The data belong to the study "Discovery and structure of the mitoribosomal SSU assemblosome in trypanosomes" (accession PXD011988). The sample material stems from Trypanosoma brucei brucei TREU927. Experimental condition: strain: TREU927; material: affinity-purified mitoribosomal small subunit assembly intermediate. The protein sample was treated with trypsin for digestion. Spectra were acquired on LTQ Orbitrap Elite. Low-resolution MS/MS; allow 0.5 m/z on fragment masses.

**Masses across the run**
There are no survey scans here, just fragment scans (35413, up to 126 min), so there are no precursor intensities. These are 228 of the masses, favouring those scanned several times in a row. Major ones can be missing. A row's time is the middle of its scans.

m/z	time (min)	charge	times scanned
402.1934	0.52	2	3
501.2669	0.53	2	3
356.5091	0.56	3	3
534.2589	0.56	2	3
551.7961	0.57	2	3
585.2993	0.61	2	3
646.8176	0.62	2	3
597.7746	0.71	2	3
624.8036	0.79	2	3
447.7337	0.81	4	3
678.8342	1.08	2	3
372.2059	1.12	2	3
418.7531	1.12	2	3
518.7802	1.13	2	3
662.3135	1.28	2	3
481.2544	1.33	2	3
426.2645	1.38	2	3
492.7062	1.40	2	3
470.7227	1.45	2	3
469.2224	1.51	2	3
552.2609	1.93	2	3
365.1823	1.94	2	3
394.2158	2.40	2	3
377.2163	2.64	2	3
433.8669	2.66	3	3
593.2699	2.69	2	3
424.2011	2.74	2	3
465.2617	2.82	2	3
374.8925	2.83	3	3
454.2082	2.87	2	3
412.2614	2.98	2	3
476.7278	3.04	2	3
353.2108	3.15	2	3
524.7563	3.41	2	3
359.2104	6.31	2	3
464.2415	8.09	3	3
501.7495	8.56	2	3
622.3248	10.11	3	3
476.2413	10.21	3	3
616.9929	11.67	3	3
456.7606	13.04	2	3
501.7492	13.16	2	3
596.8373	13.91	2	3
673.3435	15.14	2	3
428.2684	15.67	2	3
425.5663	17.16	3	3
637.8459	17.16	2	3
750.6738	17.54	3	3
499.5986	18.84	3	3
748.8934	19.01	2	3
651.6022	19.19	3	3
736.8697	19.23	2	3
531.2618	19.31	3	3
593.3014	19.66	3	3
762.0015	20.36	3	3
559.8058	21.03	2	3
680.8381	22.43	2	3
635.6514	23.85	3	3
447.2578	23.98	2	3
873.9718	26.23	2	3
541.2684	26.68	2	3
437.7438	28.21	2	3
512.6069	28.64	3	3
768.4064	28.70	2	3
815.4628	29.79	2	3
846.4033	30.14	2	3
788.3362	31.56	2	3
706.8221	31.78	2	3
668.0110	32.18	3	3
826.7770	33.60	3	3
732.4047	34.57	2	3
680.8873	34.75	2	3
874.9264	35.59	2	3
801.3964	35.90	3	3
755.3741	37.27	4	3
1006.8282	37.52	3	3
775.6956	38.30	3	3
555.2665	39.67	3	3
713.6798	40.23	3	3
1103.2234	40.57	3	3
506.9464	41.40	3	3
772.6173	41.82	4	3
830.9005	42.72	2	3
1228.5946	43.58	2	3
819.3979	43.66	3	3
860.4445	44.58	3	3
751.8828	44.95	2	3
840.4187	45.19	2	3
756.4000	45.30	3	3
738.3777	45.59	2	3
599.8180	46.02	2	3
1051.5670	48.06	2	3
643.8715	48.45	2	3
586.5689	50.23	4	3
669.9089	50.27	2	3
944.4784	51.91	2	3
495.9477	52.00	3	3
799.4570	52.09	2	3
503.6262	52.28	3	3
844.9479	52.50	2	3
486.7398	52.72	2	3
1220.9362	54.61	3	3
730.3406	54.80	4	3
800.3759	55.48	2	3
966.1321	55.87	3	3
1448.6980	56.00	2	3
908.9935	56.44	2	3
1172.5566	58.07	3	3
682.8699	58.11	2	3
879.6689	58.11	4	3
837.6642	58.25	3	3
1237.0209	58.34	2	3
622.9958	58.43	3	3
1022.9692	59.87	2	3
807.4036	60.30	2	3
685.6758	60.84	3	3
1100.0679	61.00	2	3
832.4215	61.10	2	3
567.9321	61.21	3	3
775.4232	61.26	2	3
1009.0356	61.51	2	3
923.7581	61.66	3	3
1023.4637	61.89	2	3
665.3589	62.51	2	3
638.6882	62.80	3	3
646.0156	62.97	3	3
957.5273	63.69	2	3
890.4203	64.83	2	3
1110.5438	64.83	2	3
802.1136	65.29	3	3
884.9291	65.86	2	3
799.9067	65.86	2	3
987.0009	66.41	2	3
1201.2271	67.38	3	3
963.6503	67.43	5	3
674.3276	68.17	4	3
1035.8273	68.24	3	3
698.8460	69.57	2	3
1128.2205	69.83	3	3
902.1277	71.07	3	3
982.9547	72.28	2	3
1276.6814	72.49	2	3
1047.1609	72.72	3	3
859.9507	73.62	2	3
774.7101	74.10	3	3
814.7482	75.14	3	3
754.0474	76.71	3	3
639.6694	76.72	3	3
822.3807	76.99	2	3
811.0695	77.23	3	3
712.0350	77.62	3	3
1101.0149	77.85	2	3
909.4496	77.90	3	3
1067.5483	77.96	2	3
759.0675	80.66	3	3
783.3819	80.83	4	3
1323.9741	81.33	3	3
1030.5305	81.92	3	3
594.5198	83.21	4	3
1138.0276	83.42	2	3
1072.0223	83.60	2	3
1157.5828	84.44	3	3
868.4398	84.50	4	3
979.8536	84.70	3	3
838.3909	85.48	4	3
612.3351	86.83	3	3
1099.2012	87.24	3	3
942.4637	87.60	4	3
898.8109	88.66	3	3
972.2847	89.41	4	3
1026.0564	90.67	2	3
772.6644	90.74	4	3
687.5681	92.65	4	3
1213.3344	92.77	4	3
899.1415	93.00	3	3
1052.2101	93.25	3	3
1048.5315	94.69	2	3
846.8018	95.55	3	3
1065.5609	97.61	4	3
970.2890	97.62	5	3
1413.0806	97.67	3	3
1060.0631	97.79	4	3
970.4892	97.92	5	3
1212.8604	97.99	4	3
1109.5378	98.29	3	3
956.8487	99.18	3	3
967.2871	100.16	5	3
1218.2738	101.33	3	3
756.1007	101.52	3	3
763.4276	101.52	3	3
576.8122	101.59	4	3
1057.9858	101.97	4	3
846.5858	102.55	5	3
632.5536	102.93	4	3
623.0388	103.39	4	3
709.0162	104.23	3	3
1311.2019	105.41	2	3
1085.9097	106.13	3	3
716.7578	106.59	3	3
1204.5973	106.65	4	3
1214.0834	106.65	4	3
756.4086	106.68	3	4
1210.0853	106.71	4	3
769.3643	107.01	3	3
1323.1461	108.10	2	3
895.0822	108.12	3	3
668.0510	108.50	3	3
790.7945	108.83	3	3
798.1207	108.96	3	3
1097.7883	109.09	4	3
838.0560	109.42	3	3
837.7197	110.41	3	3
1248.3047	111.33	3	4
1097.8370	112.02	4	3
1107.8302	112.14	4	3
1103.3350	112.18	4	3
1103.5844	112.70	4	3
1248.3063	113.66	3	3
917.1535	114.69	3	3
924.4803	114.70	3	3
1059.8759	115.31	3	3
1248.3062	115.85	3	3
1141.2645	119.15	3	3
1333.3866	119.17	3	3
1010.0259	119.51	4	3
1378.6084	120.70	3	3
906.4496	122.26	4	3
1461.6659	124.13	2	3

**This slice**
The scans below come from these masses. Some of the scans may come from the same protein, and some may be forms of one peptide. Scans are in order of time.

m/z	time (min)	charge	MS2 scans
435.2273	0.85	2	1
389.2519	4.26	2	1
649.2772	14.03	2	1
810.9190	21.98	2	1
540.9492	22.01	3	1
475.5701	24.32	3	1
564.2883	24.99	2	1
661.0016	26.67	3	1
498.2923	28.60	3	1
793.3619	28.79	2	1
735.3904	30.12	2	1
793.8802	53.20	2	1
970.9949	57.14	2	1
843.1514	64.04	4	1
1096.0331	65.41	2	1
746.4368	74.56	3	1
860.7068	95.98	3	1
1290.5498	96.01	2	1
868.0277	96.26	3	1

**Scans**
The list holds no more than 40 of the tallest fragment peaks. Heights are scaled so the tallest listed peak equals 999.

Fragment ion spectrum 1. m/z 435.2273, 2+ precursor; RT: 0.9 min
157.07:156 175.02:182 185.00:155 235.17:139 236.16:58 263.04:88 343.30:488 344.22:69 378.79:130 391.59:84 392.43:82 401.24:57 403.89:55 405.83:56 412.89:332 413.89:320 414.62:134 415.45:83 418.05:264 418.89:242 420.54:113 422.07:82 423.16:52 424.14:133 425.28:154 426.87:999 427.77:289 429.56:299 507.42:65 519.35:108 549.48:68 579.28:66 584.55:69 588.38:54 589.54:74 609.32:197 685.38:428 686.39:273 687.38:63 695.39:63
ID: SPPAVNER [very likely, 85%]
From: Multifunctional fusion protein (Tb10.70.4280, Q38BS5)
Fragment annotation: a2 or y1-H2O = 157.07; y1 = 175.02; b2 = 185.00; y6²⁺ = 343.30; y7²⁺ = 391.59; y3-NH3 = 401.24; y3 = 418.05; y5 = 588.38; y6 = 685.38; b7 = 695.39

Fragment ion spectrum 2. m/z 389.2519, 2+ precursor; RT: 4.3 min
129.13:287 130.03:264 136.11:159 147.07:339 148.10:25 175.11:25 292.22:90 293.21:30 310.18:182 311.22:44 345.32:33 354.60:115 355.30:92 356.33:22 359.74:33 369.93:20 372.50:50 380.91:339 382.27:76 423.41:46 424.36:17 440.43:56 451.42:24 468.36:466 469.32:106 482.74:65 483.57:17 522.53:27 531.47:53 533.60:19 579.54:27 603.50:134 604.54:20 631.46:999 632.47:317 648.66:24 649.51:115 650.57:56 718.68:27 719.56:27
ID: not identified

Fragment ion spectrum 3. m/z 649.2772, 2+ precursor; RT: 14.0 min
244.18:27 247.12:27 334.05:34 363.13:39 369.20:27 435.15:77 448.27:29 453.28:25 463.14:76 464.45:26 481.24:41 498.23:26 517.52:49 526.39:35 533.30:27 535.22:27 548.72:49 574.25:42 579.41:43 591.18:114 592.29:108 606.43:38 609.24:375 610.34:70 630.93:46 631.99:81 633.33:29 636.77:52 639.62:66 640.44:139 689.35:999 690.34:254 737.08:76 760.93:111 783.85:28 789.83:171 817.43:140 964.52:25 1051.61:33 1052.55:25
ID: MDSFQPGSDSAR [near certain, 99%]
From: Multifunctional fusion protein (Tb10.70.4280, Q38BS5)
Fragment annotation: b2 = 247.12; b3 = 334.05; y4 = 448.27; a4 = 453.28; b4-H2O = 463.14; b4 = 481.24; y10²⁺ = 526.39; y5 = 535.22; y6-H2O = 574.25; b5-H2O = 591.18; b5 = 609.24; b5 M+1 = 610.34; precursor-H2O²⁺ = 640.44; y7 = 689.35; y7 M+1 = 690.34; y8 = 817.43; y9 = 964.52; y10 = 1051.61

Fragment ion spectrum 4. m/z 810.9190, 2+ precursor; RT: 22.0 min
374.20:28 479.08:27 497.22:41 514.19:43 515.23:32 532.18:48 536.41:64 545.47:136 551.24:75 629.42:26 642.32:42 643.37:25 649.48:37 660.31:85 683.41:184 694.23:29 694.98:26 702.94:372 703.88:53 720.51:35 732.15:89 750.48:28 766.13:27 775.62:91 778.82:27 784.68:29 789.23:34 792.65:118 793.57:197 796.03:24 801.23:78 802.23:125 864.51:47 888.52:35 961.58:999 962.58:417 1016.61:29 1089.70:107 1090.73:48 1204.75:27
ID: ASGSNDKPGSALFLTR [near certain, 99%]
From: Multifunctional fusion protein (Tb10.70.4280, Q38BS5)
Fragment annotation: b6-H2O = 514.19; b6 = 532.18; y4 = 536.41; y10²⁺ = 545.47; b7-H2O = 642.32; y5 = 649.48; b7 = 660.31; y6 = 720.51; y14²⁺ = 732.15; y15²⁺ = 775.62; precursor-H2O²⁺ = 802.23; y8 = 864.51; y9 = 961.58; y9 M+1 = 962.58; y10 = 1089.70; y10 M+1 = 1090.73; y11 = 1204.75

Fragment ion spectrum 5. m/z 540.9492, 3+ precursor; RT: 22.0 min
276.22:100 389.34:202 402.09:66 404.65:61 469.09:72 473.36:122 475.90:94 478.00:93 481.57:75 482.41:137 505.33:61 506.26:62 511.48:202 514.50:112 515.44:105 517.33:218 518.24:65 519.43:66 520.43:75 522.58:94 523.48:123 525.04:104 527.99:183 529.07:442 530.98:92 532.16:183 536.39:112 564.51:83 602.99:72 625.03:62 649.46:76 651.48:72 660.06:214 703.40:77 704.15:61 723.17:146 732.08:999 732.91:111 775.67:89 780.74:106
Same neutral mass as scan 4, in a different charge state and at about the same time. Recurring here: that scan's b6, y4, y5, y14²⁺ and y15²⁺.
ID: ASGSNDKPGSALFLTR [near certain, 99%]
From: Multifunctional fusion protein (Tb10.70.4280, Q38BS5)
Fragment annotation: y2 = 276.22; y3 = 389.34; b11-H2O²⁺ = 478.00; y9²⁺ = 481.57; y15³⁺ = 517.33; y4-NH3 = 519.43; b6 = 532.16; y4 = 536.39; y11²⁺ = 602.99; y5 = 649.46; y12²⁺ = 660.06; y14²⁺ = 732.08; y15²⁺ = 775.67

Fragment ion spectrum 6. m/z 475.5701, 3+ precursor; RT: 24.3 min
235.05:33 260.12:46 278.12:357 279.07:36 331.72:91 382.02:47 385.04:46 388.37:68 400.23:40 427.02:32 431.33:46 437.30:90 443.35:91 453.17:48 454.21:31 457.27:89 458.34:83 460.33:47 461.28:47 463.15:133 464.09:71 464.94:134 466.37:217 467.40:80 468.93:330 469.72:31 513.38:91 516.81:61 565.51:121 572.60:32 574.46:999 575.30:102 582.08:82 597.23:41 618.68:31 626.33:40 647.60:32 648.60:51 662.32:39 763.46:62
ID: DFHLIHPTADMK [near certain, 99%]
From: Multifunctional fusion protein (Tb10.70.4280, Q38BS5)
Fragment annotation: y2 = 278.12; y6²⁺ = 331.72; y11³⁺ = 437.30; b4 or y9²⁺ = 513.38; b9²⁺ = 516.81; y5 or b10-H2O²⁺ = 565.51; b10²⁺ = 574.46; y10²⁺ = 582.08; b5 = 626.33; y6 = 662.32; b6 = 763.46

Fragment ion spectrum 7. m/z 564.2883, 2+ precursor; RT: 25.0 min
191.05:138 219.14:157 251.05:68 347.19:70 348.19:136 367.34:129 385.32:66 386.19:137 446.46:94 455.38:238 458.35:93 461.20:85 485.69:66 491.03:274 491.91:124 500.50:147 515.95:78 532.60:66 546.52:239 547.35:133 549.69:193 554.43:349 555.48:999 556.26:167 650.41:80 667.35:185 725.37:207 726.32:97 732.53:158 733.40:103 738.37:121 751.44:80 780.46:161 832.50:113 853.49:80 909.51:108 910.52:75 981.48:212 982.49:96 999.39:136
ID: none found

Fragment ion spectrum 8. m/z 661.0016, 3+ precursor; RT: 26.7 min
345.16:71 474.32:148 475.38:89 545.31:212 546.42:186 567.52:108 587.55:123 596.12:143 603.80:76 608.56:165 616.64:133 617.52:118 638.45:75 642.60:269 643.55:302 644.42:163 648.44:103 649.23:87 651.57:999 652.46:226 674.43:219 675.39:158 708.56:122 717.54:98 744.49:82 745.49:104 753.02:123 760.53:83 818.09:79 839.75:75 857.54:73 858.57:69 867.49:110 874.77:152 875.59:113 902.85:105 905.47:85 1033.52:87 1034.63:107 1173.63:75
ID: unidentified

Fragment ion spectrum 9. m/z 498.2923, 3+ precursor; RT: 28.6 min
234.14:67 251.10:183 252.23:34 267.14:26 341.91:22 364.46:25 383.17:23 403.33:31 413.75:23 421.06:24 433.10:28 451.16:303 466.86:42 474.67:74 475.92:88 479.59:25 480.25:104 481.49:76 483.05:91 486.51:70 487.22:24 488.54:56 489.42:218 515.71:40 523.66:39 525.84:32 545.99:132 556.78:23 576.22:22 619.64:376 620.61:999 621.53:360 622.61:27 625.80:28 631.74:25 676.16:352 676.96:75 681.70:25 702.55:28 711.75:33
ID: AAIFLHAAHLISTK [near certain, 99%]
From: Multifunctional fusion protein (Tb10.70.4280, Q38BS5)
Fragment annotation: b4 = 403.33; y12³⁺ = 451.16; b9²⁺ = 466.86; y9-H2O²⁺ = 480.25; y9²⁺ = 489.42; y10²⁺ = 545.99; y11²⁺ = 619.64; y12²⁺ = 676.16

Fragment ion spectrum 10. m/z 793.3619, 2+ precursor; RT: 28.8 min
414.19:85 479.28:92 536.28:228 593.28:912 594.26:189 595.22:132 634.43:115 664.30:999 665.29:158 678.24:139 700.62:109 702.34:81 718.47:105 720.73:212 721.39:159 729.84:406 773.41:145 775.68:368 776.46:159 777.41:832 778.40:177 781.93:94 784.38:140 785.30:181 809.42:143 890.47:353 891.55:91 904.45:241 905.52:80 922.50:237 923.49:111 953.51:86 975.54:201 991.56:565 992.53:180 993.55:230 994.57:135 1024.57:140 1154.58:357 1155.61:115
ID: ADSSAYTIIAGGGC(+57.02)DK [near certain, 99%]
From: Multifunctional fusion protein (Tb10.70.4280, Q38BS5)
Fragment annotation: b5-H2O = 414.19; y4 = 479.28; y5 = 536.28; y6 = 593.28; y6 M+1 = 594.26; y7 = 664.30; y7 M+1 = 665.29; b7-H2O = 678.24; y14²⁺ = 700.62; y8 = 777.41; y8 M+1 = 778.40; precursor-H2O²⁺ = 784.38; b8 = 809.42; y9 = 890.47; y9 M+1 = 891.55; b9-H2O = 904.45; b9-H2O M+1 = 905.52; b9 = 922.50; b9 M+1 = 923.49; b10-H2O = 975.54; y10 = 991.56; y10 M+1 = 992.53; b10 = 993.55; b10 M+1 = 994.57; y11 = 1154.58; y11 M+1 = 1155.61

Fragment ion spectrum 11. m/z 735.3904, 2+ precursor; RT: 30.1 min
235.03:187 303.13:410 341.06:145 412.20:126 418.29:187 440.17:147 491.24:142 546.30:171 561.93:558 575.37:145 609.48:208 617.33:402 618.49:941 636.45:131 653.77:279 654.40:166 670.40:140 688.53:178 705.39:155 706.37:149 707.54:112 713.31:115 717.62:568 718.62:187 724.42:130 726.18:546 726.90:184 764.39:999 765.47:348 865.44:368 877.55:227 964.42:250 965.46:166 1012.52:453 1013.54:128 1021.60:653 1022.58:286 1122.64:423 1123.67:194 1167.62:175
ID: YALTGSIFAQDRK [near certain, 99%]
From: Multifunctional fusion protein (Tb10.70.4280, Q38BS5)
Fragment annotation: b2 = 235.03; y2 = 303.13; y3 = 418.29; y4 = 546.30; y10²⁺ = 561.93; b6-H2O = 575.37; y11-H2O²⁺ = 609.48; y5 = 617.33; y11²⁺ = 618.49; precursor-H2O²⁺ = 726.18; y6 = 764.39; y6 M+1 = 765.47; y7 = 877.55; y8 = 964.42; y8 M+1 = 965.46; y9 = 1021.60; y9 M+1 = 1022.58; y10 = 1122.64; y10 M+1 = 1123.67; b11 = 1167.62

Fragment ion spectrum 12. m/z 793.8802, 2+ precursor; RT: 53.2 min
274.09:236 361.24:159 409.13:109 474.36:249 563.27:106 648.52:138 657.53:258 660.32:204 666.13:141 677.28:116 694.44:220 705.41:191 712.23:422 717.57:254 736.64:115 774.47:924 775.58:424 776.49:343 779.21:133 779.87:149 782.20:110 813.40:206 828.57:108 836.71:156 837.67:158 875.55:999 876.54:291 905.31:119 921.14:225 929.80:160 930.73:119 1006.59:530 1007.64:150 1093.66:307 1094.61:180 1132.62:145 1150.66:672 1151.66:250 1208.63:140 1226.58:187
ID: TGDYGSMTGGWLTIK [near certain, 99%]
From: Long-chain-fatty acid-CoA ligase protein, putative (Tb11.02.2070, Q385W8)
Fragment annotation: b3 = 274.09; y3 = 361.24; a4 = 409.13; y4 = 474.36; b6-H2O = 563.27; y12-H2O²⁺ = 648.52; y12²⁺ = 657.53; y5 = 660.32; b7 = 712.23; y6 = 717.57; y7 = 774.47; y7 M+1 = 775.58; b8 = 813.40; y8 = 875.55; y8 M+1 = 876.54; y9 = 1006.59; y9 M+1 = 1007.64; y10 = 1093.66; y10 M+1 = 1094.61; y11-H2O = 1132.62; y11 = 1150.66; y11 M+1 = 1151.66; b12-H2O = 1208.63; b12 = 1226.58

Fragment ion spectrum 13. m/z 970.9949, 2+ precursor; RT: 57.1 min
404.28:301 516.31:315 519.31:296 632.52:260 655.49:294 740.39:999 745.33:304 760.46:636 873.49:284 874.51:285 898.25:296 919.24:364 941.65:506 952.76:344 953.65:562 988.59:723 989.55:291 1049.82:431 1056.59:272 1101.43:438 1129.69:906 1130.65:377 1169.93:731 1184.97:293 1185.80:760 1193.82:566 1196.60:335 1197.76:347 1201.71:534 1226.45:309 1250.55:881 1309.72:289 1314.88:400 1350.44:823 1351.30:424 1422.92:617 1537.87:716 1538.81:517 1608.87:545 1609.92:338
ID: no confident match

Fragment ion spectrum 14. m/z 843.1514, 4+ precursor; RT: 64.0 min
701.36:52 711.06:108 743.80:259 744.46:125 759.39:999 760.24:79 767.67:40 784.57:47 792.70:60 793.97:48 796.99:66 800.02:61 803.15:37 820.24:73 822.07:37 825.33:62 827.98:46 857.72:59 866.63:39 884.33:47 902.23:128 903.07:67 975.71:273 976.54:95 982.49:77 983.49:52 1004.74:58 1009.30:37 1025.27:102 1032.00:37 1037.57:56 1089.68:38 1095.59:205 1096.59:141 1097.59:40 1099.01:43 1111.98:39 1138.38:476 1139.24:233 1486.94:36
ID: SHQEIEEELPEVFAQQPMEVDDFIRPEK [very likely, 90%]
From: 60Kd inner membrane protein (Tb11.02.4020, Q385F4)
Fragment annotation: b12²⁺ = 711.06; y19³⁺ = 759.39; b13²⁺ = 784.57; y14²⁺ = 866.63; y15²⁺ = 902.23; y16²⁺ = 975.71; b8 = 982.49; b8 M+1 = 983.49; y17²⁺ = 1025.27; y18²⁺ = 1089.68; b9 = 1095.59; b9 M+1 = 1096.59; y19²⁺ = 1138.38

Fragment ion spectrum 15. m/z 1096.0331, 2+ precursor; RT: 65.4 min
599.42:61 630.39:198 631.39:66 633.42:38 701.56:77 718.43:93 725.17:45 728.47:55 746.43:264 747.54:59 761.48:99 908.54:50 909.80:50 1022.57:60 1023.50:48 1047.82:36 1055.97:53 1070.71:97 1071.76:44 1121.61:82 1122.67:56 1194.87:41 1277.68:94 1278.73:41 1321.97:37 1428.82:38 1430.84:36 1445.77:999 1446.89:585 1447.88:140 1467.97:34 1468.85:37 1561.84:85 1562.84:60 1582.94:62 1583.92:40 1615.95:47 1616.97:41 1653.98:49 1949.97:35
ID: VFEEAGLPAGVVNFMPC(+57.02)EPK [very likely, 90%]
From: Multifunctional fusion protein (Tb10.70.4280, Q38BS5)
Fragment annotation: y5 = 630.39; y5 M+1 = 631.39; b6 = 633.42; a7 = 718.43; b7-H2O = 728.47; b7 = 746.43; b7 M+1 = 747.54; y6 = 761.48; y8 = 1022.57; y8 M+1 = 1023.50; b11 = 1070.71; b11 M+1 = 1071.76; y9 = 1121.61; y9 M+1 = 1122.67; y11 = 1277.68; y11 M+1 = 1278.73; y13-NH3 = 1428.82; b14 = 1430.84; y13 = 1445.77; y13 M+1 = 1446.89; b15 = 1561.84; b15 M+1 = 1562.84; y15 = 1615.95; y15 M+1 = 1616.97

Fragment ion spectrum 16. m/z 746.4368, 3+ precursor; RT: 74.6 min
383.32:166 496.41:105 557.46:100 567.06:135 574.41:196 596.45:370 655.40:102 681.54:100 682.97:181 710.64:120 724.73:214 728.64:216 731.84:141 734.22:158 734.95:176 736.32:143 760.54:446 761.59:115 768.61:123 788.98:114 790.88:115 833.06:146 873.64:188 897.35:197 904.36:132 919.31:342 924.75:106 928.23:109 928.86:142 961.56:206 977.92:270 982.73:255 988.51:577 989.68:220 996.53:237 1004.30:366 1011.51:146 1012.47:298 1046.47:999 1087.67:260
ID: LGIVIKPQSTLVDLWEQAVK [near certain, 99%]
From: Long-chain-fatty acid-CoA ligase protein, putative (Tb11.02.2070, Q385W8)
Fragment annotation: b4 = 383.32; b5 = 496.41; b11-H2O²⁺ = 567.06; y5 = 574.41; b13²⁺ = 682.97; y6 = 760.54; y6 M+1 = 761.59; y7 = 873.64; b16²⁺ = 897.35; y16-H2O²⁺ = 919.31; y16²⁺ = 928.23; y17²⁺ = 977.92; y8 = 988.51; y8 M+1 = 989.68; b18²⁺ = 996.53; b19²⁺ = 1046.47; y9 = 1087.67

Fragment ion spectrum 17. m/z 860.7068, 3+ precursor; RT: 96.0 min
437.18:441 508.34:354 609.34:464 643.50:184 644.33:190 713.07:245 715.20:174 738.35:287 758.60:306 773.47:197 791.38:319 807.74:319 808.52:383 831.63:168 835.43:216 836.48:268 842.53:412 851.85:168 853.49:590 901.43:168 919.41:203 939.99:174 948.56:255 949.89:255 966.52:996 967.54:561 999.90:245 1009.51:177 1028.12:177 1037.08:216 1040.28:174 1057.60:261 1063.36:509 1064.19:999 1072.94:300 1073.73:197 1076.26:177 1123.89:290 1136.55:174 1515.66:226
ID: MGQPDDFQSFMC(+57.02)AVIDETAFDR [very likely, 90%]
From: Multifunctional fusion protein (Tb10.70.4280, Q38BS5)
Fragment annotation: y3 = 437.18; y4 = 508.34; y5 = 609.34; b6 = 644.33; y6 = 738.35; b13²⁺ = 758.60; b7 = 791.38; b14²⁺ = 807.74; y14²⁺ = 831.63; y7-H2O = 835.43; y7-NH3 = 836.48; y7 = 853.49; b8-H2O = 901.43; b8 = 919.41; y8-H2O = 948.56; y8 = 966.52; y8 M+1 = 967.54; b18-H2O²⁺ = 1028.12; b18²⁺ = 1037.08; b19²⁺ = 1072.94; y10 = 1136.55; b13 = 1515.66

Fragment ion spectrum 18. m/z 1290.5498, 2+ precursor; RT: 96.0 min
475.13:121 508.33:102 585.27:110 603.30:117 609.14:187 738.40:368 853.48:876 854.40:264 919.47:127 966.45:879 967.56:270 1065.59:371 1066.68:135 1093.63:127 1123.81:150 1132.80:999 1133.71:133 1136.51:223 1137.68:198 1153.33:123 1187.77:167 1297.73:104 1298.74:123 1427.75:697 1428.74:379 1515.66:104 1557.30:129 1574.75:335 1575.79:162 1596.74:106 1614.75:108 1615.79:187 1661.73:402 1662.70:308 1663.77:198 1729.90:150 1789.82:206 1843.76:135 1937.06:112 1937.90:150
The same neutral mass as scan 17, at another charge and at about the same time. Shared peaks include scan 17's b8, b13, y4, y5, y6, y7 and y8.
ID: MGQPDDFQSFMC(+57.02)AVIDETAFDR [near certain, 99%]
From: Multifunctional fusion protein (Tb10.70.4280, Q38BS5)
Fragment annotation: y4 = 508.33; y5 = 609.14; y6 = 738.40; y7 = 853.48; y7 M+1 = 854.40; b8 = 919.47; y8 = 966.45; y8 M+1 = 967.56; y9 = 1065.59; y9 M+1 = 1066.68; y19²⁺ = 1132.80; b10-NH3 or y10 = 1136.51; y20-H2O²⁺ = 1187.77; y12 = 1427.75; y12 M+1 = 1428.74; b13 = 1515.66; y13 = 1574.75; y13 M+1 = 1575.79; b14-H2O = 1596.74; b14 = 1614.75; y14 = 1661.73; y14 M+1 = 1662.70; y15 = 1789.82; y16 = 1937.06; y16 M+1 = 1937.90

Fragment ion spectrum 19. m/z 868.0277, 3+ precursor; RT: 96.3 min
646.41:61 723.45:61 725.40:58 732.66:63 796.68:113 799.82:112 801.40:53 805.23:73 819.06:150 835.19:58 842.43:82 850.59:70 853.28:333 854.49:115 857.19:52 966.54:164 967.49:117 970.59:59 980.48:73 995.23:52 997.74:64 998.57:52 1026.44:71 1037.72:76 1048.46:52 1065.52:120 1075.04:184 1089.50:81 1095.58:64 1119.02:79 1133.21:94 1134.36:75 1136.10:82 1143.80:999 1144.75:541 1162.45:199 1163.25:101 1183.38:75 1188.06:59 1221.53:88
ID: not identified

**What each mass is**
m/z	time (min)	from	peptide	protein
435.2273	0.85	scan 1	SPPAVNER	Multifunctional fusion protein (Q38BS5)
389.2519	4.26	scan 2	unknown	-
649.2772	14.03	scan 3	MDSFQPGSDSAR	Multifunctional fusion protein (Q38BS5)
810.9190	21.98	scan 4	ASGSNDKPGSALFLTR	Multifunctional fusion protein (Q38BS5)
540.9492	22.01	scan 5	ASGSNDKPGSALFLTR	Multifunctional fusion protein (Q38BS5)
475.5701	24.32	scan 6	DFHLIHPTADMK	Multifunctional fusion protein (Q38BS5)
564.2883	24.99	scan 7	unknown	-
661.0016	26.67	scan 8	unknown	-
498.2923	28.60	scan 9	AAIFLHAAHLISTK	Multifunctional fusion protein (Q38BS5)
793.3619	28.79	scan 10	ADSSAYTIIAGGGC(+57.02)DK	Multifunctional fusion protein (Q38BS5)
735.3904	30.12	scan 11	YALTGSIFAQDRK	Multifunctional fusion protein (Q38BS5)
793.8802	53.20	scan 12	TGDYGSMTGGWLTIK	Long-chain-fatty acid-CoA ligase protein, putative (Q385W8)
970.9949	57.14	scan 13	unknown	-
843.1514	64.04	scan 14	SHQEIEEELPEVFAQQPMEVDDFIRPEK	60Kd inner membrane protein (Q385F4)
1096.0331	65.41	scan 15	VFEEAGLPAGVVNFMPC(+57.02)EPK	Multifunctional fusion protein (Q38BS5)
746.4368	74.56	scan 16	LGIVIKPQSTLVDLWEQAVK	Long-chain-fatty acid-CoA ligase protein, putative (Q385W8)
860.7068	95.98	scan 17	MGQPDDFQSFMC(+57.02)AVIDETAFDR	Multifunctional fusion protein (Q38BS5)
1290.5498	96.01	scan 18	MGQPDDFQSFMC(+57.02)AVIDETAFDR	Multifunctional fusion protein (Q38BS5)
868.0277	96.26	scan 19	unknown	-

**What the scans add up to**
- Scans 1, 3, 4, 5, 6, 9, 10, 11, 15, 17 and 18: 9 peptides of Multifunctional fusion protein (Tb10.70.4280, Q38BS5). These scans cover residues 15-34, 111-124, 236-255, 307-318, 365-386, 396-411, 467-479 and 517-532 of its 561 residues.
- Scans 12 and 16: 2 peptides of Long-chain-fatty acid-CoA ligase protein, putative (Tb11.02.2070, Q385W8). These scans cover residues 50-69 and 498-512 of its 665 residues.